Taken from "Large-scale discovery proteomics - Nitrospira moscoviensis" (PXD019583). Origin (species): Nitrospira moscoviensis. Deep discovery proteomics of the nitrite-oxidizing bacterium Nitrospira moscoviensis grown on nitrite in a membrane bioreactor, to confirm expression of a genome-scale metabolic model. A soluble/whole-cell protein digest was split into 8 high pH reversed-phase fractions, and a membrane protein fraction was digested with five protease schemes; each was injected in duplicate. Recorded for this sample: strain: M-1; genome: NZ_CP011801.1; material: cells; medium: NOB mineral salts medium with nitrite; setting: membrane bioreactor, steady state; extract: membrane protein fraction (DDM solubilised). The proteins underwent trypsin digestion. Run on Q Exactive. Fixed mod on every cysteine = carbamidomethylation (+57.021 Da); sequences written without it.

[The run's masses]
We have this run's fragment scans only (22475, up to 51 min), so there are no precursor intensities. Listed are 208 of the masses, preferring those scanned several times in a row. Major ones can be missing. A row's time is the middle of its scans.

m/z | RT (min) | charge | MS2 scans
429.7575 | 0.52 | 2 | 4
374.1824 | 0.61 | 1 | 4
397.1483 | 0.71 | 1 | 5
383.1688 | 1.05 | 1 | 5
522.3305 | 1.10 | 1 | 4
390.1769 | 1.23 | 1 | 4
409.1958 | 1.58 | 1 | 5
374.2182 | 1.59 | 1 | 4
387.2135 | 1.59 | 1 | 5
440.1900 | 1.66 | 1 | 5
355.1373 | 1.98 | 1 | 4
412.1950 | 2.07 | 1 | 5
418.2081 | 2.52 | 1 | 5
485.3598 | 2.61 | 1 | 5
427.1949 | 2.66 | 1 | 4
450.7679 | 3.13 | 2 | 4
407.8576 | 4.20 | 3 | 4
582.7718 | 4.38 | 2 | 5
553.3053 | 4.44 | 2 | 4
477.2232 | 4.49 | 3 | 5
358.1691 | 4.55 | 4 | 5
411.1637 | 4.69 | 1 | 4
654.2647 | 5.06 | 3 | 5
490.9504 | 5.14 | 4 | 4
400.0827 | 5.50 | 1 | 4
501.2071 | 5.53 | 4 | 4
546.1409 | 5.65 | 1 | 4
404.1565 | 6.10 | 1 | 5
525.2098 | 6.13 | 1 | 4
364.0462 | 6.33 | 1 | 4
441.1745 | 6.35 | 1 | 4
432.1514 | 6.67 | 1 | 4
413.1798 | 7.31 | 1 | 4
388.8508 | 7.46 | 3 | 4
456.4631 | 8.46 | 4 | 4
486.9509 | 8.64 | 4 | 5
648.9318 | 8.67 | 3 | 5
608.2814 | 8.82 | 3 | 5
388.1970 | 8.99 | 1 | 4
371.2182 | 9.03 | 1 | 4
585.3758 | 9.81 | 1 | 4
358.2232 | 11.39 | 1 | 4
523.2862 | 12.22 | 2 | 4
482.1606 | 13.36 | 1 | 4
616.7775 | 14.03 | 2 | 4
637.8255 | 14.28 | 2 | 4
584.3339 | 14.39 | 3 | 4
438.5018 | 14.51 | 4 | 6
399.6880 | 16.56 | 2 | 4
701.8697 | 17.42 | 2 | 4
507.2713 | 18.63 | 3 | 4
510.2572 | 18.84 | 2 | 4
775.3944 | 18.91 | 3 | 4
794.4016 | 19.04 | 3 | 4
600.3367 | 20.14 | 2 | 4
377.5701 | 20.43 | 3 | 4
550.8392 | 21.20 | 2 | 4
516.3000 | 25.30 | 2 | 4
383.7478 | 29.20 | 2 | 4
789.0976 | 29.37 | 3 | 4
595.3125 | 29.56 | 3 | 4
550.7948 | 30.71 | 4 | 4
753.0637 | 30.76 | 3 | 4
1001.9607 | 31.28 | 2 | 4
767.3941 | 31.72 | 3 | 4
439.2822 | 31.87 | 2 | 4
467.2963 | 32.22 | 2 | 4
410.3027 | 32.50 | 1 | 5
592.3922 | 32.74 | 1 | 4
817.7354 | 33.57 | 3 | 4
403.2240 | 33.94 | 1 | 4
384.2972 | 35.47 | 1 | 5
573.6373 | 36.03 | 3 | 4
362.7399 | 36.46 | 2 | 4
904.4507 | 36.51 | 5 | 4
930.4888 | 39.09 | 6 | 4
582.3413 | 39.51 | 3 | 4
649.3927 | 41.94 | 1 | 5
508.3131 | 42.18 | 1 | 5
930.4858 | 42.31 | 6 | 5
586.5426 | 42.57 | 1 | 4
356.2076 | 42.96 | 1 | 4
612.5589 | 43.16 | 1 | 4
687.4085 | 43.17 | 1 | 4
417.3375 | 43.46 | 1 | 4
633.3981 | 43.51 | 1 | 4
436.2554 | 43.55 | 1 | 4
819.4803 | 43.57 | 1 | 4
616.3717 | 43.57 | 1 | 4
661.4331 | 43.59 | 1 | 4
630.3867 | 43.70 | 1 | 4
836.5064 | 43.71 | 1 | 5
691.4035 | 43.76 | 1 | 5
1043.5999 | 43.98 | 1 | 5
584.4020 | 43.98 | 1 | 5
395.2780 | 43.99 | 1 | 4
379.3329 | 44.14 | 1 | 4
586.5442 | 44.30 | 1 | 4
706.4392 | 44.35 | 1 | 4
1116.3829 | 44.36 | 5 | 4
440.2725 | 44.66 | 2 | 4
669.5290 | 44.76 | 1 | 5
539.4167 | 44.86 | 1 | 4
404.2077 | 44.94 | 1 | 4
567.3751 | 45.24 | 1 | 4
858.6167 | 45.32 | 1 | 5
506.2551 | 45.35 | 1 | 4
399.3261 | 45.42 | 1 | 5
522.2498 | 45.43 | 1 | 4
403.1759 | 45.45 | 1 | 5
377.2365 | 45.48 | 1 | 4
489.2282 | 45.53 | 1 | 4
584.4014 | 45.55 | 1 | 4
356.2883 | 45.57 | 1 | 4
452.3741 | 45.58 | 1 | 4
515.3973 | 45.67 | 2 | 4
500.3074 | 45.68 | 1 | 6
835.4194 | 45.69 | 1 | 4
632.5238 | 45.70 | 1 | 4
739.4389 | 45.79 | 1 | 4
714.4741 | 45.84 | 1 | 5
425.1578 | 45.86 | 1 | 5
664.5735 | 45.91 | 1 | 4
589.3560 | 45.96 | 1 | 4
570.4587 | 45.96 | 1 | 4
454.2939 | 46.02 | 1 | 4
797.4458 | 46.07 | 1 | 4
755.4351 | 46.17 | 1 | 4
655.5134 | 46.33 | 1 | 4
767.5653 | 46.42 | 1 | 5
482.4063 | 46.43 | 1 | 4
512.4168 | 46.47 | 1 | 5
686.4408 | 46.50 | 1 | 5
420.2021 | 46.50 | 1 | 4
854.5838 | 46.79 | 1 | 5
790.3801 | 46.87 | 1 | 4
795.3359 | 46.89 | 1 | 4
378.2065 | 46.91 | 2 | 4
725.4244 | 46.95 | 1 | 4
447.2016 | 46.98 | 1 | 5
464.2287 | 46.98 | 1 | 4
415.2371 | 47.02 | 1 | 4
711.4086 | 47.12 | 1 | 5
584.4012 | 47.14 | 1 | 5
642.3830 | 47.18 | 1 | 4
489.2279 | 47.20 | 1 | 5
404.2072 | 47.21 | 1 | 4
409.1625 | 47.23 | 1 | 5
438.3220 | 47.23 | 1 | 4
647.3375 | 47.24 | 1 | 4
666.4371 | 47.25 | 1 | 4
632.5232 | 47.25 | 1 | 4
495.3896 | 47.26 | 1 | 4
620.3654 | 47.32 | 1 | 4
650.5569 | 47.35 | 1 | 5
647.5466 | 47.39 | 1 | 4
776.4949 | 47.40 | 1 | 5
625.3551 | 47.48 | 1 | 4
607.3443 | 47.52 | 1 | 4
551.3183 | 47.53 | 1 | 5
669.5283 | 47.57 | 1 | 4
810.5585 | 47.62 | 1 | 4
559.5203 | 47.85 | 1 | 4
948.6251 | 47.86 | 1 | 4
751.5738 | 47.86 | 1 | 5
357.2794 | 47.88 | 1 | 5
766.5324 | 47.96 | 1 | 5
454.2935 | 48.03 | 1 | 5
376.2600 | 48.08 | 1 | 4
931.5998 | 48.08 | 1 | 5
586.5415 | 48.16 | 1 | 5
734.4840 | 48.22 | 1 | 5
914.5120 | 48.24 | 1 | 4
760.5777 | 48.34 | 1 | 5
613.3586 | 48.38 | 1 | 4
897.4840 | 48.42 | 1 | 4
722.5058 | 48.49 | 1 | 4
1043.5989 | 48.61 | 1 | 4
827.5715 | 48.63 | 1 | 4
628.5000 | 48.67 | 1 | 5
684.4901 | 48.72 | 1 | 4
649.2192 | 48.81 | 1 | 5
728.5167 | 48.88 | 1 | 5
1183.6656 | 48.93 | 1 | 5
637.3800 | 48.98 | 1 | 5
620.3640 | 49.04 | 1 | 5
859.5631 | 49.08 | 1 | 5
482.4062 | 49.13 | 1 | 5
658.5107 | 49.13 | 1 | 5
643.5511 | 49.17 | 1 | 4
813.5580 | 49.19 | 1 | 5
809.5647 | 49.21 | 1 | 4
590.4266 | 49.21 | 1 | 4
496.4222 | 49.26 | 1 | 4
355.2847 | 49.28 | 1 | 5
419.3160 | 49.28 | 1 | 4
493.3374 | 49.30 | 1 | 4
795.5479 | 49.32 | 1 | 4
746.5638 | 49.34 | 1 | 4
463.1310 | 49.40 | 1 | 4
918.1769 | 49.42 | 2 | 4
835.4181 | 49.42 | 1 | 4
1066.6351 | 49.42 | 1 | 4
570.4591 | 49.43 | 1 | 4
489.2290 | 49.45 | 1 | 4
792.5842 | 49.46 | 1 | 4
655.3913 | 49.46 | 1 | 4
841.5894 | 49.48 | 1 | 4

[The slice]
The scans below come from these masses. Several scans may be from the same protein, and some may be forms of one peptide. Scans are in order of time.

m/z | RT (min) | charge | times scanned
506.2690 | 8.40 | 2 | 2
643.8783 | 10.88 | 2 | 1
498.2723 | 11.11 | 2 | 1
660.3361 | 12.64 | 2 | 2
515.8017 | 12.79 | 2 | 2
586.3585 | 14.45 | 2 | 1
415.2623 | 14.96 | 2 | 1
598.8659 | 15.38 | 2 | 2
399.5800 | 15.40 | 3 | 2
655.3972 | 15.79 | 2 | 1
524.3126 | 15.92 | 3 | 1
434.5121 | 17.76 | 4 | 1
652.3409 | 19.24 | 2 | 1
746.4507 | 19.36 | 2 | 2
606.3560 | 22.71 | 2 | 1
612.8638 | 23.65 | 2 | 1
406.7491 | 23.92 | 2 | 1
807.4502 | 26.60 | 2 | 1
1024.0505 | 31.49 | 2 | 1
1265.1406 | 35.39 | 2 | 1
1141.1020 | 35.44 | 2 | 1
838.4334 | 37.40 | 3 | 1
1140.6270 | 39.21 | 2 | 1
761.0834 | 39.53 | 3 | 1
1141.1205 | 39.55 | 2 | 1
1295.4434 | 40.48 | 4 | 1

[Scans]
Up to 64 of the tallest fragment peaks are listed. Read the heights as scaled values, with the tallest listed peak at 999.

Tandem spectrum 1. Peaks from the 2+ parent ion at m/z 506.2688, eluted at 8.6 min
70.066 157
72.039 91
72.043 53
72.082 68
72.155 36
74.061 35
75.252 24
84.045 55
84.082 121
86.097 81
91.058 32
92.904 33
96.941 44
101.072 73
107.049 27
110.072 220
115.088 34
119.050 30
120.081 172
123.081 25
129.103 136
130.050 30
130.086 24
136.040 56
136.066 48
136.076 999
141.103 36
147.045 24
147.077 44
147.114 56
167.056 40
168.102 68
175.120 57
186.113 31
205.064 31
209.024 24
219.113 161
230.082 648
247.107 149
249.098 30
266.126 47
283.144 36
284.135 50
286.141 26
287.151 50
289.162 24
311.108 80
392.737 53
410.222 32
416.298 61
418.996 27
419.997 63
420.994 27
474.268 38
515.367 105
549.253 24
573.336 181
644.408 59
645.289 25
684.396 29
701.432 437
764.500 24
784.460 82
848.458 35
First choice: YM[Oxidation]GEVLRK
Match probability: 99%
From: Large ribosomal subunit protein uL6 (rplF, A0A0K2G9V7)
Interpreted peaks: [(72.082, "imm(V)"), (84.045, "imm(E-H2O)"), (84.082, "imm(K-NH3)"), (86.097, "imm(L/I)"), (129.103, "y1-H2O"), (130.086, "y1-NH3"), (136.076, "imm(Y)"), (147.114, "y1"), (247.107, "b2-CH4SO"), (286.141, "int GEV"), (311.108, "b2"), (416.298, "y3"), (474.268, "precursor-CH4SO++"), (515.367, "y4"), (644.408, "y5"), (684.396, "y6-NH3"), (701.432, "y6"), (848.458, "y7")]

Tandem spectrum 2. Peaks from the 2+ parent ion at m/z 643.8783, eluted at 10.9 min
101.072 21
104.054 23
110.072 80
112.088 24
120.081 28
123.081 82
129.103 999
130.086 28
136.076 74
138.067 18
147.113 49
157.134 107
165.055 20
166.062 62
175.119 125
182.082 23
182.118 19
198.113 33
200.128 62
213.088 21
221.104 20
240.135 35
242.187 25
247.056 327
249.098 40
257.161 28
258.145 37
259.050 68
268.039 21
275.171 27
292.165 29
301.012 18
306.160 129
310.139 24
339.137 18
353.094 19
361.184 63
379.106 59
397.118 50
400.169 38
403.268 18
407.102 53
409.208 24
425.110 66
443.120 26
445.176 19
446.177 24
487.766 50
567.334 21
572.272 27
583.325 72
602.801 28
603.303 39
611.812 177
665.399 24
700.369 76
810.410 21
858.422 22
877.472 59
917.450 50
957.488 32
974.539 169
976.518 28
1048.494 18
First choice: AIKPPDVYKQK
Match probability: 99%
From: Large ribosomal subunit protein uL6 (rplF, A0A0K2G9V7)
Interpreted peaks: [(101.072, "imm(Q)"), (129.103, "y1-H2O"), (130.086, "y1-NH3"), (136.076, "imm(Y)"), (147.113, "y1"), (157.134, "a2"), (257.161, "y2-H2O"), (258.145, "y2-NH3"), (275.171, "y2"), (403.268, "y3"), (487.766, "y8++"), (665.399, "y5"), (877.472, "y7"), (957.488, "y8-NH3"), (974.539, "y8")]

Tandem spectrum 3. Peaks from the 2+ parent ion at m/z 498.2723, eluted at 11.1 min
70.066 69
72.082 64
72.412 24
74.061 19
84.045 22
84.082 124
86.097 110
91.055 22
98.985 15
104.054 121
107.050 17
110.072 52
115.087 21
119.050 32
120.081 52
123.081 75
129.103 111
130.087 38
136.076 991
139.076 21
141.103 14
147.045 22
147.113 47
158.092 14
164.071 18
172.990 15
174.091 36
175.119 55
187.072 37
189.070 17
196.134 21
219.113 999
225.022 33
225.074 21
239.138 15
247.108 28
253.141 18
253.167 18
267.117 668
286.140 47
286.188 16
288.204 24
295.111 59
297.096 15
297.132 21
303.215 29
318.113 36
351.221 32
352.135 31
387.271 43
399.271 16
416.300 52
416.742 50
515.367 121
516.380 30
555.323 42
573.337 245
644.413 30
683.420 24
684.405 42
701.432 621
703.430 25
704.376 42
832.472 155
Compared with scan 1, this peptide measures about 15.99 Da lighter. Shared peaks include scan 1's y1, y3, y4, y5 and y6. Moved by the same mass: scan 1's b2 to 295.111, y7 to 832.472.
First choice: YMGEVLRK
Match probability: 99%
From: Large ribosomal subunit protein uL6 (rplF, A0A0K2G9V7)
Interpreted peaks: [(72.082, "imm(V)"), (84.045, "imm(E-H2O)"), (84.082, "imm(K-NH3)"), (86.097, "imm(L/I)"), (104.054, "imm(M)"), (129.103, "y1-H2O"), (130.087, "y1-NH3"), (136.076, "imm(Y)"), (147.113, "y1"), (187.072, "int GE"), (189.070, "int MG"), (267.117, "a2"), (286.140, "int GEV"), (286.188, "y2-NH3"), (295.111, "b2"), (303.215, "y2"), (318.113, "int MGE"), (351.221, "y6++"), (352.135, "b3"), (399.271, "y3-NH3"), (416.300, "y3"), (416.742, "y7++"), (515.367, "y4"), (644.413, "y5"), (683.420, "y6-H2O"), (684.405, "y6-NH3"), (701.432, "y6"), (832.472, "y7")]

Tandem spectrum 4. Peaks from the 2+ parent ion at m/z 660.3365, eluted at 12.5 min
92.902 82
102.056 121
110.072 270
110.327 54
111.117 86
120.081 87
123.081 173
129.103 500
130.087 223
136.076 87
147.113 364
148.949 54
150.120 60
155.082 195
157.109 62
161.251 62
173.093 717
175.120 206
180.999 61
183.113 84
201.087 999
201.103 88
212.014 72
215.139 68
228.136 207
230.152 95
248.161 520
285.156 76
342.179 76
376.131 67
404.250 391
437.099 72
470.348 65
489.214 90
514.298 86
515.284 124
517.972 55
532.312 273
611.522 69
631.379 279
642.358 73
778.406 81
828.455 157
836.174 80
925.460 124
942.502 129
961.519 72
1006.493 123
First choice: AELNNM[Oxidation]VQGVTK
Match probability: 99%
From: Large ribosomal subunit protein uL6 (rplF, A0A0K2G9V7)
Interpreted peaks: [(102.056, "imm(E)"), (129.103, "y1-H2O"), (130.087, "y1-NH3"), (147.113, "y1"), (173.093, "a2"), (201.087, "b2"), (228.136, "int LN"), (230.152, "y2-H2O"), (248.161, "y2"), (285.156, "int VQG"), (342.179, "int LNN"), (376.131, "int NNM[Oxidation]"), (404.250, "y4"), (489.214, "int LNNM[Oxidation]"), (514.298, "y5-H2O"), (515.284, "y5-NH3"), (532.312, "y5"), (631.379, "y6"), (778.406, "y7"), (828.455, "y8-CH4SO"), (942.502, "y9-CH4SO"), (1006.493, "y9")]

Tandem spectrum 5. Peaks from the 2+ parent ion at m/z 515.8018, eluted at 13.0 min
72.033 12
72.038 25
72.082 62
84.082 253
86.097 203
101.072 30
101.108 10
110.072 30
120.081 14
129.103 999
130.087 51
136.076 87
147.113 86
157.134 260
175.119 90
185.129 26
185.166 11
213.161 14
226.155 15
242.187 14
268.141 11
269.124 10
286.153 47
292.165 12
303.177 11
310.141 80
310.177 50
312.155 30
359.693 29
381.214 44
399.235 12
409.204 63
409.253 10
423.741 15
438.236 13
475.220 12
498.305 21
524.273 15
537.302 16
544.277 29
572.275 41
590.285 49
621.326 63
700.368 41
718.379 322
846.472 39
Compared with scan 2, this peptide measures about 256.15 Da lighter. Shared peaks include that scan's y1. Shifted by that mass, divided by the ion's charge: that scan's y7 to 621.326 (y5 here), y8 to 718.379 (y6 here), y8++ to 359.693 (y6++ here).
First choice: AIKPPDVYK
Match probability: 99%
From: Large ribosomal subunit protein uL6 (rplF, A0A0K2G9V7)
Interpreted peaks: [(72.082, "imm(V)"), (84.082, "imm(K-NH3)"), (86.097, "imm(L/I)"), (101.108, "imm(K)"), (129.103, "y1-H2O"), (130.087, "y1-NH3"), (136.076, "imm(Y)"), (147.113, "y1"), (157.134, "a2"), (185.129, "b2"), (292.165, "y2-H2O"), (310.141, "int PPD"), (310.177, "y2"), (312.155, "int PDV"), (359.693, "y6++"), (423.741, "y7++"), (438.236, "int KPPD"), (475.220, "int PDVY"), (524.273, "y4"), (572.275, "int PPDVY"), (621.326, "y5"), (700.368, "y6-H2O"), (718.379, "y6"), (846.472, "y7")]

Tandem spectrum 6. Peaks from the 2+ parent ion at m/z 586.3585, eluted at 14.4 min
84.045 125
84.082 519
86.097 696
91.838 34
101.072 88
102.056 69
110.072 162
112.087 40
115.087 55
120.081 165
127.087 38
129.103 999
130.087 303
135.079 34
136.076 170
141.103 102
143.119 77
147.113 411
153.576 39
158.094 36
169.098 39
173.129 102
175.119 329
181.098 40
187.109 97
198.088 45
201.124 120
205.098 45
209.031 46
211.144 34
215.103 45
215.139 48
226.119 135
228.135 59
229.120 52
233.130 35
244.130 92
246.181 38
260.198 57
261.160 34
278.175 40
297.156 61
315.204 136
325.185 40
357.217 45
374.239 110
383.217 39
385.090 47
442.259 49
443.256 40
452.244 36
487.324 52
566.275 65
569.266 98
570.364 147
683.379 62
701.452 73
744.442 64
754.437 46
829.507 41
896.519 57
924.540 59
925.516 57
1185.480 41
First choice: VDKQTIINIK
Match probability: 99%
From: Large ribosomal subunit protein uL6 (rplF, A0A0K2G9V7)
Interpreted peaks: [(84.045, "imm(Q-NH3)"), (84.082, "imm(K-NH3)"), (86.097, "imm(L/I)"), (101.072, "imm(Q)"), (129.103, "y1-H2O"), (130.087, "y1-NH3"), (147.113, "y1"), (187.109, "a2"), (215.103, "b2"), (260.198, "y2"), (315.204, "a3"), (325.185, "b3-H2O"), (357.217, "y3-NH3"), (374.239, "y3"), (487.324, "y4"), (701.452, "y6"), (829.507, "y7")]

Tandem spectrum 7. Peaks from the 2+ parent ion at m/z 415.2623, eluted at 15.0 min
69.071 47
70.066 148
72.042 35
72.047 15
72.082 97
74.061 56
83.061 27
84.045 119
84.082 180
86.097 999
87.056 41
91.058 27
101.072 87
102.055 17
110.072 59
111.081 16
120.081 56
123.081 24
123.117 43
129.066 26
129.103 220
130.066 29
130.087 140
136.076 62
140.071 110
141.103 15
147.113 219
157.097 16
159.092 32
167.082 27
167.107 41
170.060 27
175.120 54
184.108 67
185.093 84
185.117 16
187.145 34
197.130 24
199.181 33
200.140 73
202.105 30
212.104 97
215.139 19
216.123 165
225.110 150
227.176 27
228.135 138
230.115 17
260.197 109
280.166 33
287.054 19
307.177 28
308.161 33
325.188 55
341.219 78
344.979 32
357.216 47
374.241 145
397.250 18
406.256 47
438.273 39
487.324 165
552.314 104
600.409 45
Against scan 6, the neutral mass is about 342.19 Da lighter. The peaks in common include scan 6's y1, y2, y3 and y4.
First choice: QTIINIK
Match probability: 99%
From: Large ribosomal subunit protein uL6 (rplF, A0A0K2G9V7)
Interpreted peaks: [(74.061, "imm(T)"), (84.045, "imm(Q-NH3)"), (84.082, "imm(K-NH3)"), (86.097, "imm(L/I)"), (87.056, "imm(N)"), (101.072, "a1"), (129.103, "y1-H2O"), (130.087, "y1-NH3"), (147.113, "y1"), (187.145, "int TI-CO"), (197.130, "int TI-H2O"), (199.181, "int II-CO"), (200.140, "int IN-CO"), (212.104, "b2-H2O"), (215.139, "int TI"), (227.176, "int II"), (228.135, "int IN"), (230.115, "b2"), (260.197, "y2"), (325.188, "b3-H2O"), (341.219, "int IIN"), (357.216, "y3-NH3"), (374.241, "y3"), (406.256, "precursor-H2O++"), (438.273, "b4-H2O"), (487.324, "y4"), (552.314, "b5-H2O"), (600.409, "y5")]

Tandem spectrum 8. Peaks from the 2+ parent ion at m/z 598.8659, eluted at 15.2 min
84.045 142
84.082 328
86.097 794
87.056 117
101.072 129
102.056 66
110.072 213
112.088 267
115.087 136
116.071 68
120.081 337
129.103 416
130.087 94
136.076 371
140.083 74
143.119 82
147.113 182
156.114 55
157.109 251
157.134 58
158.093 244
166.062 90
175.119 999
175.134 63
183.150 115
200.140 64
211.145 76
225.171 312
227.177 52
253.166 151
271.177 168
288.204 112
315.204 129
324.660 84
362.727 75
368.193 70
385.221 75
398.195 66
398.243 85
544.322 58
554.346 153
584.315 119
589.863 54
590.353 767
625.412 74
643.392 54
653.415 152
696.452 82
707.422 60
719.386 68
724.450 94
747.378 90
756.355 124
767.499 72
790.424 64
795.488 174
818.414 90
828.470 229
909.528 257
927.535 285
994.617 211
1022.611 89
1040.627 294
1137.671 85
First choice: RLVGQVAANLR
Match probability: 99%
From: Large ribosomal subunit protein uL6 (rplF, A0A0K2G9V7)
Interpreted peaks: [(84.045, "imm(Q-NH3)"), (86.097, "imm(L/I)"), (87.056, "imm(N)"), (101.072, "imm(Q)"), (112.088, "imm(R-NH3)"), (157.109, "y1-H2O"), (158.093, "y1-NH3"), (175.119, "y1"), (253.166, "b2-NH3"), (271.177, "y2-NH3"), (288.204, "y2"), (362.727, "b7++"), (385.221, "y3-NH3"), (398.243, "b8++"), (544.322, "y5"), (554.346, "b5"), (589.863, "precursor-H2O++"), (590.353, "precursor-NH3++"), (625.412, "a6"), (643.392, "y6"), (653.415, "b6"), (696.452, "a7"), (707.422, "b7-NH3"), (724.450, "b7"), (795.488, "b8"), (828.470, "y8"), (909.528, "b9"), (927.535, "y9"), (994.617, "a10"), (1022.611, "b10"), (1040.627, "y10")]

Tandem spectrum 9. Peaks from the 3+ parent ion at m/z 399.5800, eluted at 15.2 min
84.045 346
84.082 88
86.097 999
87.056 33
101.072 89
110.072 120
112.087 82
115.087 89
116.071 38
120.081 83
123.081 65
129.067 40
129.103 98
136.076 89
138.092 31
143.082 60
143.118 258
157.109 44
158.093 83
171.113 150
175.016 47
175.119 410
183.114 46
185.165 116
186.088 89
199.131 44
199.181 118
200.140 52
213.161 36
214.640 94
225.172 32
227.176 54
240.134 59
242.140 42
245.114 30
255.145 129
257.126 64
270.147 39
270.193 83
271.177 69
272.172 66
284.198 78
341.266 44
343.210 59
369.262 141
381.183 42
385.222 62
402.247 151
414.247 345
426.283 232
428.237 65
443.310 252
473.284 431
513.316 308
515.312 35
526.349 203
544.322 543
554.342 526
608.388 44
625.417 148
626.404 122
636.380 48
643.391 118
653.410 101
The same neutral mass as scan 8, at another charge and at about the same time. Recurring here: scan 8's b5, b6, y1, y5 and y6.
First choice: RLVGQVAANLR
Match probability: 99%
From: Large ribosomal subunit protein uL6 (rplF, A0A0K2G9V7)
Interpreted peaks: [(84.045, "imm(Q-NH3)"), (86.097, "imm(L/I)"), (87.056, "imm(N)"), (101.072, "imm(Q)"), (112.087, "imm(R-NH3)"), (115.087, "int AA-CO"), (143.082, "int AA"), (157.109, "y1-H2O"), (158.093, "y1-NH3"), (175.119, "y1"), (185.165, "int LV-CO"), (186.088, "int GQ"), (213.161, "int LV"), (257.126, "int AAN"), (270.193, "b2"), (271.177, "y2-NH3"), (341.266, "a3"), (369.262, "b3"), (385.222, "y3-NH3"), (402.247, "y3"), (426.283, "b4"), (473.284, "y4"), (526.349, "a5"), (544.322, "y5"), (554.342, "b5"), (625.417, "a6"), (636.380, "b6-NH3"), (643.391, "y6"), (653.410, "b6")]
Probably mixed in: GLIVAAPR, 2+, precursor 398.76. Ions: b2 171.113, y2 272.172, b3 284.198, y3 343.210, y4 414.247, y5 513.316, y6 626.404

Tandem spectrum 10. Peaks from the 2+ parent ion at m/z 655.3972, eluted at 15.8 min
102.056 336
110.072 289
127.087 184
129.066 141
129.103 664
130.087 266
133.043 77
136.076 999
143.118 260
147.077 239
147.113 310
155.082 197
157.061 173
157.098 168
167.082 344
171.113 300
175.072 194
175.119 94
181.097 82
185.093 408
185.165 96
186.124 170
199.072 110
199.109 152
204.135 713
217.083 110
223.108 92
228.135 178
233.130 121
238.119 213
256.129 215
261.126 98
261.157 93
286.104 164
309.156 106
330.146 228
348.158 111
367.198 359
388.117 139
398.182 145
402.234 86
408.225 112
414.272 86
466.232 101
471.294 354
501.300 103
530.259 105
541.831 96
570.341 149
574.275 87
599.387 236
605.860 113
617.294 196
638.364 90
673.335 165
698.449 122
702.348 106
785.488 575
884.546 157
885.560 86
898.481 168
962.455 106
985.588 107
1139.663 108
First choice: VAGPTVSVKGPLGK
Match probability: 99%
From: Large ribosomal subunit protein uL6 (rplF, A0A0K2G9V7)
Interpreted peaks: [(129.103, "y1-H2O"), (130.087, "y1-NH3"), (143.118, "a2"), (147.113, "y1"), (171.113, "b2"), (186.124, "y2-H2O"), (204.135, "y2"), (228.135, "b3"), (238.119, "int GPT-H2O"), (256.129, "int GPT"), (408.225, "b5-H2O"), (414.272, "y4"), (471.294, "y5"), (541.831, "y11++"), (570.341, "y12++"), (599.387, "y6"), (605.860, "y13++"), (698.449, "y7"), (785.488, "y8"), (884.546, "y9"), (985.588, "y10"), (1139.663, "y12")]

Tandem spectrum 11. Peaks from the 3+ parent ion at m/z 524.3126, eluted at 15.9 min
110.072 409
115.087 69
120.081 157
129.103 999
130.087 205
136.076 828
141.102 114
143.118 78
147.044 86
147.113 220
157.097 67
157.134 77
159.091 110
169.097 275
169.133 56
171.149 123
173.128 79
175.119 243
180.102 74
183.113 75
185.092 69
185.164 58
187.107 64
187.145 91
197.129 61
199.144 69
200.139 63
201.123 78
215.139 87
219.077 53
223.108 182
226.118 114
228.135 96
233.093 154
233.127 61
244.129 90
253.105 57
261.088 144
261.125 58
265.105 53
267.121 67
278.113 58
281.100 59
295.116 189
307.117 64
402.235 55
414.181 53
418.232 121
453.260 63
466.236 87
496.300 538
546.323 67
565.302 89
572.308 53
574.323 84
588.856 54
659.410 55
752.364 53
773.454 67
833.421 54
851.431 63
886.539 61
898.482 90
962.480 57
Compared with scan 6, this peptide measures about 399.21 Da heavier. Recurring here: that scan's y1. Shifted by that mass: that scan's y2 to 659.410 (y6 here), y3 to 773.454 (y7 here), y4 to 886.539 (y8 here).
First choice: VDKQTIINIKGVDK
Match probability: 90%
From: Large ribosomal subunit protein uL6 (rplF, A0A0K2G9V7)
Interpreted peaks: [(129.103, "y1-H2O"), (130.087, "y1-NH3"), (147.113, "y1"), (187.107, "a2"), (244.129, "y2-H2O"), (418.232, "y4"), (546.323, "y5"), (572.308, "b5"), (659.410, "y6"), (773.454, "y7"), (886.539, "y8")]

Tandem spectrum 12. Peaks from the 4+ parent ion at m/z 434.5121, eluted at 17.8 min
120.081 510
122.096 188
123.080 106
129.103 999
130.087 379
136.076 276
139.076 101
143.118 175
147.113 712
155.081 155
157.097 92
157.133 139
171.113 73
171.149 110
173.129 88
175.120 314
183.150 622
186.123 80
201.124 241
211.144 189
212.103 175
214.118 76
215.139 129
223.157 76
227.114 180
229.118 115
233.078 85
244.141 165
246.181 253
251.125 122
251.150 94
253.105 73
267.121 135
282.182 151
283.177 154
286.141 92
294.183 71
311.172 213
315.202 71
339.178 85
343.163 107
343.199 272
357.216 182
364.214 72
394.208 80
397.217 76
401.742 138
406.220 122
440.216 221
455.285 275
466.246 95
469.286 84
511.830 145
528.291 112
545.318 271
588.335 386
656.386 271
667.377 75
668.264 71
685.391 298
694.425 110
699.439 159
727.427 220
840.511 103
First choice: SRIGNKPIAIPGGVEVK
Match probability: 99%
From: Large ribosomal subunit protein uL6 (rplF, A0A0K2G9V7)
Interpreted peaks: [(129.103, "y1-H2O"), (130.087, "y1-NH3"), (147.113, "y1"), (212.103, "int PGG"), (214.118, "int GGV"), (227.114, "b2-NH3"), (244.141, "b2"), (246.181, "y2"), (282.182, "int PIA"), (286.141, "int GVE"), (311.172, "int PGGV"), (343.163, "int GGVE"), (343.199, "y7++"), (357.216, "y3-H2O"), (397.217, "b4-NH3"), (440.216, "int PGGVE"), (469.286, "b9++"), (528.291, "b5"), (588.335, "y6"), (656.386, "b6"), (667.377, "y7-H2O"), (685.391, "y7")]

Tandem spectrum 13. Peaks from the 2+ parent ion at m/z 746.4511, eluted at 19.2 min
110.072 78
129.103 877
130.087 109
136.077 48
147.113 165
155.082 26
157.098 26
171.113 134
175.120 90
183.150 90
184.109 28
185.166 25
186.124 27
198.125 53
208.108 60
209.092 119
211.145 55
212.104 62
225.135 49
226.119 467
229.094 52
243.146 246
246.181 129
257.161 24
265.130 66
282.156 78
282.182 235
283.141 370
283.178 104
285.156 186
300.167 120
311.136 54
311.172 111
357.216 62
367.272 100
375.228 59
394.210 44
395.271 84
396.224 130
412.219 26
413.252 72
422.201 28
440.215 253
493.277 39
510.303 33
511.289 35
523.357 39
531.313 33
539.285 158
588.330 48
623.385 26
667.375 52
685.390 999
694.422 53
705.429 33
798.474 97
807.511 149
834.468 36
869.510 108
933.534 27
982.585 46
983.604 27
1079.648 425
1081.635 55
Compared with scan 12, the neutral mass is about 243.13 Da lighter. Shared peaks include that scan's y1, y2, y6 and y7. Shifted by that mass: that scan's b5 to 285.156 (b3 here), b6 to 413.252 (b4 here).
First choice: IGNKPIAIPGGVEVK
Match probability: 99%
From: Large ribosomal subunit protein uL6 (rplF, A0A0K2G9V7)
Interpreted peaks: [(129.103, "y1-H2O"), (130.087, "y1-NH3"), (147.113, "y1"), (155.082, "int PG"), (157.098, "int GV"), (171.113, "b2"), (183.150, "int PI-CO"), (211.145, "int PI"), (212.104, "int PGG"), (243.146, "int NK"), (246.181, "y2"), (257.161, "a3"), (282.182, "int PIA"), (285.156, "b3"), (300.167, "int GNK"), (311.172, "int PGGV"), (357.216, "y3-H2O"), (375.228, "y3"), (396.224, "b4-NH3"), (413.252, "b4"), (440.215, "int PGGVE"), (493.277, "b5-NH3"), (510.303, "b5"), (531.313, "y5"), (539.285, "int PGGVEV"), (588.330, "y6"), (623.385, "b6"), (667.375, "y7-H2O"), (685.390, "y7"), (694.422, "b7"), (798.474, "y8"), (807.511, "b8"), (869.510, "y9"), (982.585, "y10"), (1079.648, "y11")]

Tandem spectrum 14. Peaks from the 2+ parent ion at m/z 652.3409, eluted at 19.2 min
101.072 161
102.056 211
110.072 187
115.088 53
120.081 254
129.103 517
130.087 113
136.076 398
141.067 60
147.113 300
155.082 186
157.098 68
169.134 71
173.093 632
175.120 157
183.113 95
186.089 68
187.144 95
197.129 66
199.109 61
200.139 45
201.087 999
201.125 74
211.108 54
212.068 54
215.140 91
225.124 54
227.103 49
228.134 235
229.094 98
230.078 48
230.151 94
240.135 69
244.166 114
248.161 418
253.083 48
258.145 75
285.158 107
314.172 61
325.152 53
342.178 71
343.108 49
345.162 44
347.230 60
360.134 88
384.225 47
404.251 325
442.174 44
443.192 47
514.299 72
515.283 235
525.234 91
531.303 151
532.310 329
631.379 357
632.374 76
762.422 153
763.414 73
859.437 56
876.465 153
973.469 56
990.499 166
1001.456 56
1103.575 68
Compared with scan 4, the neutral mass is about 15.99 Da lighter. Recurring here: that scan's b2, y1, y2, y4, y5 and y6. Moved by the same mass: scan 4's y7 to 762.422, y9 to 990.499.
First choice: AELNNMVQGVTK
Match probability: 99%
From: Large ribosomal subunit protein uL6 (rplF, A0A0K2G9V7)
Interpreted peaks: [(101.072, "imm(Q)"), (102.056, "imm(E)"), (129.103, "y1-H2O"), (130.087, "y1-NH3"), (147.113, "y1"), (157.098, "int GV"), (173.093, "a2"), (183.113, "int VT-H2O"), (186.089, "int QG"), (200.139, "int LN-CO"), (201.087, "b2"), (201.125, "int VT"), (228.134, "int LN"), (229.094, "int NN"), (230.151, "y2-H2O"), (240.135, "int GVT-H2O"), (248.161, "y2"), (258.145, "int GVT"), (285.158, "int VQG"), (314.172, "b3"), (342.178, "int LNN"), (345.162, "int NMV"), (347.230, "y3"), (360.134, "int NNM"), (384.225, "int VQGV"), (404.251, "y4"), (514.299, "y5-H2O"), (515.283, "y5-NH3"), (525.234, "b5-NH3"), (532.310, "y5"), (631.379, "y6"), (762.422, "y7"), (859.437, "y8-NH3"), (876.465, "y8"), (990.499, "y9")]

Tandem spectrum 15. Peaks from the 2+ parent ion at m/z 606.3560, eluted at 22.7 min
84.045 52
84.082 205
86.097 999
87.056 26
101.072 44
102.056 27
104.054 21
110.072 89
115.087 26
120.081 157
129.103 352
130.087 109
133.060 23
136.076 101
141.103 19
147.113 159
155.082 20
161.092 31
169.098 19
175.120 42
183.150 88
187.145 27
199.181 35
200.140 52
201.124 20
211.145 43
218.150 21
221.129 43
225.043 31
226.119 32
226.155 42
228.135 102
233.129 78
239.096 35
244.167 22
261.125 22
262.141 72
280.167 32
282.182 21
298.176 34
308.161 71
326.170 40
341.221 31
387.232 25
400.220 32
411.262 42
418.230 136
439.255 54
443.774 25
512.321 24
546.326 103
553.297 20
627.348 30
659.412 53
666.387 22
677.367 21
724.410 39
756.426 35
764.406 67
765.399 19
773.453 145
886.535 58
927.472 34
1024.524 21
Relative to scan 11, this peptide measures about 359.22 Da lighter. Shared peaks include scan 11's y1, y4, y5, y6, y7 and y8.
First choice: [Gln->pyro-Glu]-QTIINIKGVDK
Match probability: 99%
From: Large ribosomal subunit protein uL6 (rplF, A0A0K2G9V7)
Interpreted peaks: [(84.045, "a1"), (84.082, "imm(K-NH3)"), (86.097, "imm(L/I)"), (87.056, "imm(N)"), (101.072, "imm(Q)"), (129.103, "y1-H2O"), (130.087, "y1-NH3"), (147.113, "y1"), (200.140, "int IN-CO"), (228.135, "int IN"), (262.141, "y2"), (298.176, "a3"), (308.161, "b3-H2O"), (326.170, "b3"), (341.221, "int IIN"), (387.232, "y7++"), (400.220, "y4-H2O"), (411.262, "a4"), (418.230, "y4"), (439.255, "b4"), (443.774, "y8++"), (546.326, "y5"), (553.297, "b5"), (659.412, "y6"), (666.387, "b6"), (756.426, "y7-NH3"), (773.453, "y7"), (886.535, "y8")]

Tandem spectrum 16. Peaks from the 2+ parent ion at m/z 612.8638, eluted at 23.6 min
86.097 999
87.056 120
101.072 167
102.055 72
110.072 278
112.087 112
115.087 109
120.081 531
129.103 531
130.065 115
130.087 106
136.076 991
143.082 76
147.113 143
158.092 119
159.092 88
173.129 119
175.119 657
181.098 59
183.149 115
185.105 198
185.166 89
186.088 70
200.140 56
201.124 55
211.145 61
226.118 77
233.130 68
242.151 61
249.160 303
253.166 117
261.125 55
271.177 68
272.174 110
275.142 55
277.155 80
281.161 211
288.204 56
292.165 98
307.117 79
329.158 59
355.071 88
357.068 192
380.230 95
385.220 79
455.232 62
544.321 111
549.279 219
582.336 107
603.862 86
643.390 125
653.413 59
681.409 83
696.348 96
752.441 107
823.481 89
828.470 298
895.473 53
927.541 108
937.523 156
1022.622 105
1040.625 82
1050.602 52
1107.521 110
Compared with scan 9, this peptide measures about 27.99 Da heavier. Recurring here: that scan's y1, y5 and y6. Moved by the same mass: scan 9's b5 to 582.336, b6 to 681.409.
First choice: [Formyl]-RLVGQVAANLR
Match probability: 85%
From: Large ribosomal subunit protein uL6 (rplF, A0A0K2G9V7)
Interpreted peaks: [(86.097, "imm(L/I)"), (87.056, "imm(N)"), (101.072, "imm(Q)"), (112.087, "imm(R-NH3)"), (158.092, "y1-NH3"), (175.119, "y1"), (185.105, "b1"), (242.151, "int VAA"), (271.177, "y2-NH3"), (281.161, "b2-NH3"), (288.204, "y2"), (380.230, "b3-NH3"), (385.220, "y3-NH3"), (544.321, "y5"), (582.336, "b5"), (603.862, "precursor-H2O++"), (643.390, "y6"), (653.413, "a6"), (681.409, "b6"), (752.441, "b7"), (823.481, "b8"), (828.470, "y8"), (927.541, "y9"), (937.523, "b9"), (1040.625, "y10"), (1050.602, "b10")]

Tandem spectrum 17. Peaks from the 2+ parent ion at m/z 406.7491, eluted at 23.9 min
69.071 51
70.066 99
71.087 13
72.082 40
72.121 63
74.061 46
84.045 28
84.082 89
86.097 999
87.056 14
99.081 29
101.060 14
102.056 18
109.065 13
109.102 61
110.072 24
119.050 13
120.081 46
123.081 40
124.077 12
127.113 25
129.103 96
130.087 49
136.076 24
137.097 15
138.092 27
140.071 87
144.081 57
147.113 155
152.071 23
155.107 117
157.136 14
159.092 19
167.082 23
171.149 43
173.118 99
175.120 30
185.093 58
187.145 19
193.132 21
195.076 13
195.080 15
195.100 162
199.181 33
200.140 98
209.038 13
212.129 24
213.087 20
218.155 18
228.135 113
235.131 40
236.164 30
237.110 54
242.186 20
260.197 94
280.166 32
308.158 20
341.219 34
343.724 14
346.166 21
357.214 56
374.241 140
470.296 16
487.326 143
Compared with scan 7, this peptide measures about 17.03 Da lighter. The peaks in common include that scan's y1, y2, y3 and y4. Moved by the same mass: that scan's b2 to 213.087.
First choice: [Gln->pyro-Glu]-QTIINIK
Match probability: 99%
From: Large ribosomal subunit protein uL6 (rplF, A0A0K2G9V7)
Interpreted peaks: [(74.061, "imm(T)"), (84.045, "a1"), (84.082, "imm(K-NH3)"), (86.097, "imm(L/I)"), (87.056, "imm(N)"), (129.103, "y1-H2O"), (130.087, "y1-NH3"), (147.113, "y1"), (185.093, "a2"), (195.076, "b2-H2O"), (200.140, "int IN-CO"), (213.087, "b2"), (228.135, "int IN"), (242.186, "y2-H2O"), (260.197, "y2"), (308.158, "b3-H2O"), (341.219, "int IIN"), (357.214, "y3-NH3"), (374.241, "y3"), (470.296, "y4-NH3"), (487.326, "y4")]

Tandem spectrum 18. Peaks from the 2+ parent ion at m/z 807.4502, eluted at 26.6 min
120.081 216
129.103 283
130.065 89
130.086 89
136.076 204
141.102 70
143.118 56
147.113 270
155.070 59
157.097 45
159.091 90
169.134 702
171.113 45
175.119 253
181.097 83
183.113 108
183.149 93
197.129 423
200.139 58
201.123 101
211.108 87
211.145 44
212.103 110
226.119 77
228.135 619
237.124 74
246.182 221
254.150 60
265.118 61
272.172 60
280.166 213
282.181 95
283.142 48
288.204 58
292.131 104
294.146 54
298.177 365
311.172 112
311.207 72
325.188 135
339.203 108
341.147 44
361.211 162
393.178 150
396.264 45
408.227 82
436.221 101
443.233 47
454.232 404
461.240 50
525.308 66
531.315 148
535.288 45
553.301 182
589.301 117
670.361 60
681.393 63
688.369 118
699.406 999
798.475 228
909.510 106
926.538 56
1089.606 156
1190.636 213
First choice: INPVTYQVPAGIDVK
Match probability: 99%
From: Large ribosomal subunit protein uL6 (rplF, A0A0K2G9V7)
Interpreted peaks: [(129.103, "y1-H2O"), (130.086, "y1-NH3"), (136.076, "imm(Y)"), (143.118, "int GI-CO"), (147.113, "y1"), (169.134, "int PV-CO"), (171.113, "int GI"), (183.113, "int VT-H2O"), (197.129, "int PV"), (200.139, "a2"), (201.123, "int VT"), (211.108, "b2-NH3"), (212.103, "int NP"), (226.119, "int PAG"), (228.135, "b2"), (237.124, "int TY-CO"), (246.182, "y2"), (265.118, "int TY"), (280.166, "int PVT-H2O"), (292.131, "int YQ"), (298.177, "int PVT"), (311.172, "int NPV"), (325.188, "b3"), (339.203, "int PAGI"), (361.211, "y3"), (393.178, "int TYQ"), (454.232, "int PAGID"), (461.240, "int PVTY"), (525.308, "b5"), (531.315, "y5"), (553.301, "int PAGIDV"), (589.301, "int PVTYQ"), (670.361, "b6-H2O"), (681.393, "y7-H2O"), (688.369, "b6"), (699.406, "y7"), (798.475, "y8"), (909.510, "y9-NH3"), (926.538, "y9"), (1089.606, "y10"), (1190.636, "y11")]

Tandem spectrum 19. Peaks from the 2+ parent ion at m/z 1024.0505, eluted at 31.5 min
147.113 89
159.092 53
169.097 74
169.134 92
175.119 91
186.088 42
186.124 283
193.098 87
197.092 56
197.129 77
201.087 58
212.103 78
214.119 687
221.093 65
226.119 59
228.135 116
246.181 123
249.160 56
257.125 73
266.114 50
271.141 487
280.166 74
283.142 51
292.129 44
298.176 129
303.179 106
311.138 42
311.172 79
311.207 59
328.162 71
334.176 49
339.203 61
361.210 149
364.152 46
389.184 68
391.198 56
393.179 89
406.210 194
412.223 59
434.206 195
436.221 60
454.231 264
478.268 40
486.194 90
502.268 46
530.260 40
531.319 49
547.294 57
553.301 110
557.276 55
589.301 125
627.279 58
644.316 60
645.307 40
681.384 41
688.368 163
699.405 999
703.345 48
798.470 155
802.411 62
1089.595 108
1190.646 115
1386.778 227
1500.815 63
Relative to scan 18, the neutral mass is about 433.20 Da heavier. Shared peaks include scan 18's y1, y2, y3, y5, y7, y8, y10 and y11.
First choice: NVGYINPVTYQVPAGIDVK
Match probability: 99%
From: Large ribosomal subunit protein uL6 (rplF, A0A0K2G9V7)
Interpreted peaks: [(147.113, "y1"), (169.097, "int PA"), (169.134, "int PV-CO"), (186.124, "a2"), (193.098, "int GY-CO"), (197.092, "b2-NH3"), (197.129, "int PV"), (212.103, "int NP"), (214.119, "b2"), (221.093, "int GY"), (226.119, "int PAG"), (228.135, "int IN"), (246.181, "y2"), (271.141, "b3"), (280.166, "int PVT-H2O"), (292.129, "int YQ"), (298.176, "int PVT"), (311.172, "int NPV"), (334.176, "int GYI"), (339.203, "int PAGI"), (361.210, "y3"), (391.198, "int YIN"), (393.179, "int TYQ"), (406.210, "a4"), (412.223, "int NPVT"), (434.206, "b4"), (454.231, "int PAGID"), (530.260, "b5-NH3"), (531.319, "y5"), (547.294, "b5"), (553.301, "int PAGIDV"), (589.301, "int PVTYQ"), (688.368, "int PVTYQV"), (699.405, "y7"), (798.470, "y8"), (1089.595, "y10"), (1190.646, "y11"), (1386.778, "y13"), (1500.815, "y14")]

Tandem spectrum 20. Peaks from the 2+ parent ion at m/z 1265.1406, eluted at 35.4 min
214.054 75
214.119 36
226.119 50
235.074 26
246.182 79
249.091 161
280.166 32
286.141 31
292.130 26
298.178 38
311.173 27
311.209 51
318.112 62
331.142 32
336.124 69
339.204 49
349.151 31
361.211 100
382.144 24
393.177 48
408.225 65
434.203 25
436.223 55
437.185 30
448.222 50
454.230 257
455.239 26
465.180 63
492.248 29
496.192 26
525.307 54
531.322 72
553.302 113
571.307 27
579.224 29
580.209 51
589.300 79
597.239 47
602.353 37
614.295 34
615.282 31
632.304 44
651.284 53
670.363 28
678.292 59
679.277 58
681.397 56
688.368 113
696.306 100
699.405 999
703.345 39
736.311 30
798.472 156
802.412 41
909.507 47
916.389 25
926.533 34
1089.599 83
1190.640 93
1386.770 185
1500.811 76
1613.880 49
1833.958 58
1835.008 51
Against scan 19, the neutral mass is about 482.18 Da heavier. Recurring here: scan 19's y2, y3, y7, y8, y10, y11, y13 and y14. Shifted by that mass: that scan's b2 to 696.306 (b6 here), b4 to 916.389 (b8 here).
First choice: TM[Oxidation]SFNVGYINPVTYQVPAGIDVK
Match probability: 99%
From: Large ribosomal subunit protein uL6 (rplF, A0A0K2G9V7)
Interpreted peaks: [(214.119, "int NV"), (226.119, "int PAG"), (235.074, "int M[Oxidation]S"), (246.182, "y2"), (249.091, "b2"), (280.166, "int PVT-H2O"), (286.141, "int GID"), (292.130, "int YQ"), (298.178, "int PVT"), (311.173, "int NPV"), (318.112, "b3-H2O"), (331.142, "int SFN-H2O"), (336.124, "b3"), (339.204, "int PAGI"), (349.151, "int SFN"), (361.211, "y3"), (382.144, "int M[Oxidation]SF"), (393.177, "int TYQ"), (434.203, "int NVGY"), (448.222, "int SFNV"), (454.230, "int PAGID"), (465.180, "b4-H2O"), (492.248, "int VTYQ"), (496.192, "int M[Oxidation]SFN"), (553.302, "int PAGIDV"), (579.224, "b5-H2O"), (580.209, "b5-NH3"), (589.300, "int PVTYQ"), (597.239, "b5"), (602.353, "y6"), (632.304, "b6-CH4SO"), (678.292, "b6-H2O"), (679.277, "b6-NH3"), (681.397, "y7-H2O"), (688.368, "int PVTYQV"), (696.306, "b6"), (699.405, "y7"), (798.472, "y8"), (909.507, "y9-NH3"), (916.389, "b8"), (926.533, "y9"), (1089.599, "y10"), (1190.640, "y11"), (1386.770, "y13"), (1500.811, "y14"), (1613.880, "y15")]

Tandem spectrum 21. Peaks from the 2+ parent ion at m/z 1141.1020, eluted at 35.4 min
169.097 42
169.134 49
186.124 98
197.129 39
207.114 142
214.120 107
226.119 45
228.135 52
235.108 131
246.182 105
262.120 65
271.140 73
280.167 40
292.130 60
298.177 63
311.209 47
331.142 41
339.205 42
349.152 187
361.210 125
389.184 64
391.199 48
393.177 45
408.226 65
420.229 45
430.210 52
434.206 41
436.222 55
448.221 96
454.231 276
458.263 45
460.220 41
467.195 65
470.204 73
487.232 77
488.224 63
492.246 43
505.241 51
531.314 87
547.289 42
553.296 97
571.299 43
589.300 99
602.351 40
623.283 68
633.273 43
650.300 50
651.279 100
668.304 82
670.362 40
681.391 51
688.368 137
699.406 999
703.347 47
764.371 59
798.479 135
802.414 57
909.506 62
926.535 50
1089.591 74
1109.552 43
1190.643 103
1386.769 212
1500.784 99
Compared with scan 19, this peptide measures about 234.10 Da heavier. Recurring here: that scan's y2, y3, y5, y7, y8, y10, y11 and y13. Moved by the same mass: scan 19's b2 to 448.221 (b4 here), b3 to 505.241 (b5 here), b4 to 668.304 (b6 here).
First choice: SFNVGYINPVTYQVPAGIDVK
Match probability: 99%
From: Large ribosomal subunit protein uL6 (rplF, A0A0K2G9V7)
Interpreted peaks: [(169.097, "int PA"), (169.134, "int PV-CO"), (186.124, "int NV-CO"), (197.129, "int PV"), (207.114, "a2"), (214.120, "int NV"), (226.119, "int PAG"), (228.135, "int IN"), (235.108, "b2"), (246.182, "y2"), (262.120, "int FN"), (271.140, "int NVG"), (280.167, "int PVT-H2O"), (292.130, "int YQ"), (298.177, "int PVT"), (331.142, "b3-H2O"), (339.205, "int PAGI"), (349.152, "b3"), (361.210, "y3"), (391.199, "int YIN"), (393.177, "int TYQ"), (430.210, "b4-H2O"), (434.206, "int NVGY"), (448.221, "b4"), (454.231, "int PAGID"), (487.232, "b5-H2O"), (492.246, "int VTYQ"), (505.241, "b5"), (531.314, "y5"), (553.296, "int PAGIDV"), (589.300, "int PVTYQ"), (602.351, "y6"), (650.300, "b6-H2O"), (651.279, "b6-NH3"), (668.304, "b6"), (681.391, "y7-H2O"), (688.368, "int PVTYQV"), (699.406, "y7"), (764.371, "b7-NH3"), (798.479, "y8"), (909.506, "y9-NH3"), (926.535, "y9"), (1089.591, "y10"), (1190.643, "y11"), (1386.769, "y13")]

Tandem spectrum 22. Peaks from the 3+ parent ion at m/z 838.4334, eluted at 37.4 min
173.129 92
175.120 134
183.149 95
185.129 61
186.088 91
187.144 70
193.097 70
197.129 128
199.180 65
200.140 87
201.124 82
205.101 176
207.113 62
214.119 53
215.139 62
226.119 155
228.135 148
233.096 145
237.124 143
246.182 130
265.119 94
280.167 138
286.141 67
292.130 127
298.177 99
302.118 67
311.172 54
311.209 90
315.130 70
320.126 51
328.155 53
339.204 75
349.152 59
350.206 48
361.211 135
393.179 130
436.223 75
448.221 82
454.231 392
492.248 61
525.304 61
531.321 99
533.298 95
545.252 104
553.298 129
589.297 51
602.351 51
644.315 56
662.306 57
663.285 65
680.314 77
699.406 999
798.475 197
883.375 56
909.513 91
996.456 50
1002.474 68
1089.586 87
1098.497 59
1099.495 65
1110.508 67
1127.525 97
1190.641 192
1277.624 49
Against scan 20, this peptide measures about 15.99 Da lighter. Recurring here: scan 20's y2, y3, y6, y7, y8, y10 and y11. Shifted by that mass: that scan's b2 to 233.096, b3 to 320.126, b6 to 680.314.
First choice: TMSFNVGYINPVTYQVPAGIDVK
Match probability: 99%
From: Large ribosomal subunit protein uL6 (rplF, A0A0K2G9V7)
Interpreted peaks: [(173.129, "int VT-CO"), (197.129, "int PV"), (200.140, "int IN-CO"), (201.124, "int VT"), (205.101, "a2"), (214.119, "int NV"), (226.119, "int PAG"), (228.135, "int IN"), (233.096, "b2"), (237.124, "int TY-CO"), (246.182, "y2"), (265.119, "int TY"), (280.167, "int PVT-H2O"), (286.141, "int GID"), (292.130, "a3"), (298.177, "int PVT"), (302.118, "b3-H2O"), (311.172, "int NPV"), (320.126, "b3"), (339.204, "int PAGI"), (349.152, "int SFN"), (350.206, "y7++"), (361.211, "y3"), (393.179, "int TYQ"), (448.221, "int SFNV"), (454.231, "int PAGID"), (492.248, "int VTYQ"), (531.321, "y5"), (553.298, "int PAGIDV"), (589.297, "int PVTYQ"), (602.351, "y6"), (662.306, "b6-H2O"), (663.285, "b6-NH3"), (680.314, "b6"), (699.406, "y7"), (798.475, "y8"), (883.375, "b8-NH3"), (909.513, "y9-NH3"), (996.456, "b9-NH3"), (1089.586, "y10"), (1110.508, "b10-NH3"), (1127.525, "b10"), (1190.641, "y11")]

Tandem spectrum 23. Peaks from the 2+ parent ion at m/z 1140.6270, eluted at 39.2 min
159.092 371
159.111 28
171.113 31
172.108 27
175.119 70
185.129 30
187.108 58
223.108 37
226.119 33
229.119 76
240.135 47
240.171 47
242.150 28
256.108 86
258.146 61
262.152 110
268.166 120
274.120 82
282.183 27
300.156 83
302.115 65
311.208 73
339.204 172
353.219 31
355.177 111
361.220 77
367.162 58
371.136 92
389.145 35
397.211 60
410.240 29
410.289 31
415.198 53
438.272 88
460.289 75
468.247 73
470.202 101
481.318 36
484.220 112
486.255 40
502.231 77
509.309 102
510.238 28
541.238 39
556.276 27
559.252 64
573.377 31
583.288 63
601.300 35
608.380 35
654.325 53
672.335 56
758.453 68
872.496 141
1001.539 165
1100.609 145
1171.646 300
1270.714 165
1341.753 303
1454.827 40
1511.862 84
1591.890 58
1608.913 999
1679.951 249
First choice: LDWSVAPGIAVAVENGQIVVSR
Match probability: 99%
From: Large ribosomal subunit protein uL6 (rplF, A0A0K2G9V7)
Interpreted peaks: [(159.092, "imm(W)"), (171.113, "int VA"), (175.119, "y1"), (185.129, "int IA"), (187.108, "int SV"), (226.119, "int APG"), (229.119, "b2"), (240.135, "int SVA-H2O"), (242.150, "int QI"), (256.108, "int WS-H2O"), (258.146, "int SVA"), (262.152, "y2"), (268.166, "int VAP"), (274.120, "int WS"), (300.156, "int AVE"), (302.115, "int DW"), (339.204, "int APGI"), (361.220, "y3"), (371.136, "int DWS-H2O"), (389.145, "int DWS"), (415.198, "b3"), (438.272, "int PGIAV"), (460.289, "y4"), (484.220, "b4-H2O"), (502.231, "b4"), (509.309, "int PGIAVA"), (573.377, "y5"), (583.288, "b5-H2O"), (601.300, "b5"), (654.325, "b6-H2O"), (672.335, "b6"), (758.453, "y7"), (872.496, "y8"), (1001.539, "y9"), (1100.609, "y10"), (1171.646, "y11"), (1270.714, "y12"), (1341.753, "y13"), (1454.827, "y14"), (1511.862, "y15"), (1591.890, "y16-NH3"), (1608.913, "y16"), (1679.951, "y17")]

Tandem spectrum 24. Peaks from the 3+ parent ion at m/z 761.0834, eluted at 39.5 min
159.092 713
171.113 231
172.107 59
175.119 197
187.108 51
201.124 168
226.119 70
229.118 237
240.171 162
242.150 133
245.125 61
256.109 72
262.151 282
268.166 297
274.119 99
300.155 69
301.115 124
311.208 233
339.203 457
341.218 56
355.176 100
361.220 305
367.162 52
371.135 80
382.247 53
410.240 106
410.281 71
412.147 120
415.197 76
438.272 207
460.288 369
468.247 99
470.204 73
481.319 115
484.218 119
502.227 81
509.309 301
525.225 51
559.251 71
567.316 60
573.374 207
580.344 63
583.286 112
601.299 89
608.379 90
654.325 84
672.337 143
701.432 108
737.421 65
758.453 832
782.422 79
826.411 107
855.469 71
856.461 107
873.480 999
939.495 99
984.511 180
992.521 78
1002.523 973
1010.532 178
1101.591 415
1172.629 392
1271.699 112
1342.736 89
Compared with scan 23, the neutral mass is about 0.99 Da heavier. The peaks in common include that scan's b5, b6, y1, y2, y3, y4, y5 and y7. Shifted by that mass: that scan's y8 to 873.480, y9 to 1002.523, y10 to 1101.591, y11 to 1172.629, y12 to 1271.699.
First choice: LDWSVAPGIAVAVEN[Deamidated]GQIVVSR
Match probability: 99%
From: Large ribosomal subunit protein uL6 (rplF, A0A0K2G9V7)
Interpreted peaks: [(159.092, "imm(W)"), (171.113, "int VA"), (172.107, "y3-H2O++"), (175.119, "y1"), (187.108, "int SV"), (201.124, "a2"), (226.119, "int APG"), (229.118, "b2"), (242.150, "int QI"), (245.125, "y2-NH3"), (256.109, "int WS-H2O"), (262.151, "y2"), (268.166, "int VAP"), (274.119, "int WS"), (300.155, "int AVE"), (301.115, "int N[Deamidated]GQ"), (339.203, "int APGI"), (341.218, "int QIV"), (361.220, "y3"), (415.197, "b3"), (438.272, "int PGIAV"), (460.288, "y4"), (484.218, "b4-H2O"), (502.227, "b4"), (509.309, "int PGIAVA"), (573.374, "y5"), (583.286, "b5-H2O"), (601.299, "b5"), (654.325, "b6-H2O"), (672.337, "b6"), (701.432, "y6"), (758.453, "y7"), (826.411, "b8"), (855.469, "y8-H2O"), (856.461, "y8-NH3"), (873.480, "y8"), (939.495, "b9"), (984.511, "y9-H2O"), (992.521, "b10-H2O"), (1002.523, "y9"), (1010.532, "b10"), (1101.591, "y10"), (1172.629, "y11"), (1271.699, "y12"), (1342.736, "y13")]

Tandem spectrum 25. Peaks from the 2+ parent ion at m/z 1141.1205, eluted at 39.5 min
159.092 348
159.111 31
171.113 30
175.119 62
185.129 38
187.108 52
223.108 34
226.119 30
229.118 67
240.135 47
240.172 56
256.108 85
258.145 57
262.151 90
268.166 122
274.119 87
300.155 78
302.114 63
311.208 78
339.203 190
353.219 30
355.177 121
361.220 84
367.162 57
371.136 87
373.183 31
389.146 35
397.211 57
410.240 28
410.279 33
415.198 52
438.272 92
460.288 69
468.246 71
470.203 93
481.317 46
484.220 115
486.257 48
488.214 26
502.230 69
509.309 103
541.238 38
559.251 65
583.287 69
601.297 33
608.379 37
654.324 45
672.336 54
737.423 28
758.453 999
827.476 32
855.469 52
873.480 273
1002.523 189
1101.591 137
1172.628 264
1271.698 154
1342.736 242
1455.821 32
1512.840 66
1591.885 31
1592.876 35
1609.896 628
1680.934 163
Same neutral mass as scan 24, at another charge and at about the same time. Recurring here: scan 24's y4, y7, y8, y9, y10, y11, y12 and y13.
First choice: LDWSVAPGIAVAVEN[Deamidated]GQIVVSR
Match probability: 99%
From: Large ribosomal subunit protein uL6 (rplF, A0A0K2G9V7)
Interpreted peaks: [(159.092, "imm(W)"), (159.111, "int SV-CO"), (171.113, "int VA"), (175.119, "y1"), (185.129, "int IA"), (187.108, "int SV"), (226.119, "int APG"), (229.118, "b2"), (240.135, "int SVA-H2O"), (256.108, "int WS-H2O"), (258.145, "int SVA"), (262.151, "y2"), (268.166, "int VAP"), (274.119, "int WS"), (300.155, "int AVE"), (302.114, "int DW"), (339.203, "int APGI"), (361.220, "y3"), (371.136, "int DWS-H2O"), (389.146, "int DWS"), (415.198, "b3"), (438.272, "int PGIAV"), (460.288, "y4"), (484.220, "b4-H2O"), (488.214, "int DWSV"), (502.230, "b4"), (509.309, "int PGIAVA"), (583.287, "b5-H2O"), (601.297, "b5"), (654.324, "b6-H2O"), (672.336, "b6"), (758.453, "y7"), (855.469, "y8-H2O"), (873.480, "y8"), (1002.523, "y9"), (1101.591, "y10"), (1172.628, "y11"), (1271.698, "y12"), (1342.736, "y13"), (1455.821, "y14"), (1512.840, "y15"), (1591.885, "y16-H2O"), (1592.876, "y16-NH3"), (1609.896, "y16"), (1680.934, "y17")]

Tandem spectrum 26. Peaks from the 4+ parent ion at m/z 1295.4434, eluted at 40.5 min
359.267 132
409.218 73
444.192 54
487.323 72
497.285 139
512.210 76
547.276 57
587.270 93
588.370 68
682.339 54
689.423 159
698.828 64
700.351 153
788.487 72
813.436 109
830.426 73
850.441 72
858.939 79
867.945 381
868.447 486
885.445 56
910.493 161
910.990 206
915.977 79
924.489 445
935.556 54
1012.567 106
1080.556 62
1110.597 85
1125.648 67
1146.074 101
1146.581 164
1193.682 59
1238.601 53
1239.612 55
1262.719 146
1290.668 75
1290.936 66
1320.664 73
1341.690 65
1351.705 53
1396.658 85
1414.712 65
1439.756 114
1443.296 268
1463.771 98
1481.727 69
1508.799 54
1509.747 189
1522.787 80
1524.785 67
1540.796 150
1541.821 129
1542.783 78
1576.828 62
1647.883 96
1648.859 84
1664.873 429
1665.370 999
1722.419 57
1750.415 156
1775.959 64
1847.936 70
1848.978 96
First choice: none found

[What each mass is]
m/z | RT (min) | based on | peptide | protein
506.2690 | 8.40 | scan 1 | YM[Oxidation]GEVLRK | rplF
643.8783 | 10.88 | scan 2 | AIKPPDVYKQK | rplF
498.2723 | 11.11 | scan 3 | YMGEVLRK | rplF
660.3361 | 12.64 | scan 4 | AELNNM[Oxidation]VQGVTK | rplF
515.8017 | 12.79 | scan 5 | AIKPPDVYK | rplF
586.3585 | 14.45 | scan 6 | VDKQTIINIK | rplF
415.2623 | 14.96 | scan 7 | QTIINIK | rplF
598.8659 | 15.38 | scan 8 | RLVGQVAANLR | rplF
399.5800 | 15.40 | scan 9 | RLVGQVAANLR | rplF
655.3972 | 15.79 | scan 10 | VAGPTVSVKGPLGK | rplF
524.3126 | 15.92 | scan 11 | VDKQTIINIKGVDK | rplF
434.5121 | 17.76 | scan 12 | SRIGNKPIAIPGGVEVK | rplF
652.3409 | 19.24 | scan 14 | AELNNMVQGVTK | rplF
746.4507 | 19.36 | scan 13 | IGNKPIAIPGGVEVK | rplF
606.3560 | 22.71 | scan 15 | [Gln->pyro-Glu]-QTIINIKGVDK | rplF
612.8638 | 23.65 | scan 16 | [Formyl]-RLVGQVAANLR | rplF
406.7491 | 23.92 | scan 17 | [Gln->pyro-Glu]-QTIINIK | rplF
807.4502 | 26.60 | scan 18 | INPVTYQVPAGIDVK | rplF
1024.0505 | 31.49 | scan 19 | NVGYINPVTYQVPAGIDVK | rplF
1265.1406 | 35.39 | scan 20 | TM[Oxidation]SFNVGYINPVTYQVPAGIDVK | rplF
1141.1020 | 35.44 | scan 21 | SFNVGYINPVTYQVPAGIDVK | rplF
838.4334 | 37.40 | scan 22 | TMSFNVGYINPVTYQVPAGIDVK | rplF
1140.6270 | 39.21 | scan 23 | LDWSVAPGIAVAVENGQIVVSR | rplF
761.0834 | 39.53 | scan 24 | LDWSVAPGIAVAVEN[Deamidated]GQIVVSR | rplF
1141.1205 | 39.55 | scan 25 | LDWSVAPGIAVAVEN[Deamidated]GQIVVSR | rplF
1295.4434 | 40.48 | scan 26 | unknown | -

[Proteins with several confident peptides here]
- Scans 1, 2, 3, 4, 5, 6, 7, 8, 9, 10, 11, 12, 13, 14, 15, 16, 17, 18, 19, 20, 21, 22, 23, 24 and 25: 17 peptides of Large ribosomal subunit protein uL6 (rplF, A0A0K2G9V7). These scans cover residues 2-54, 70-81, 102-160 and 164-171 of its 178 residues.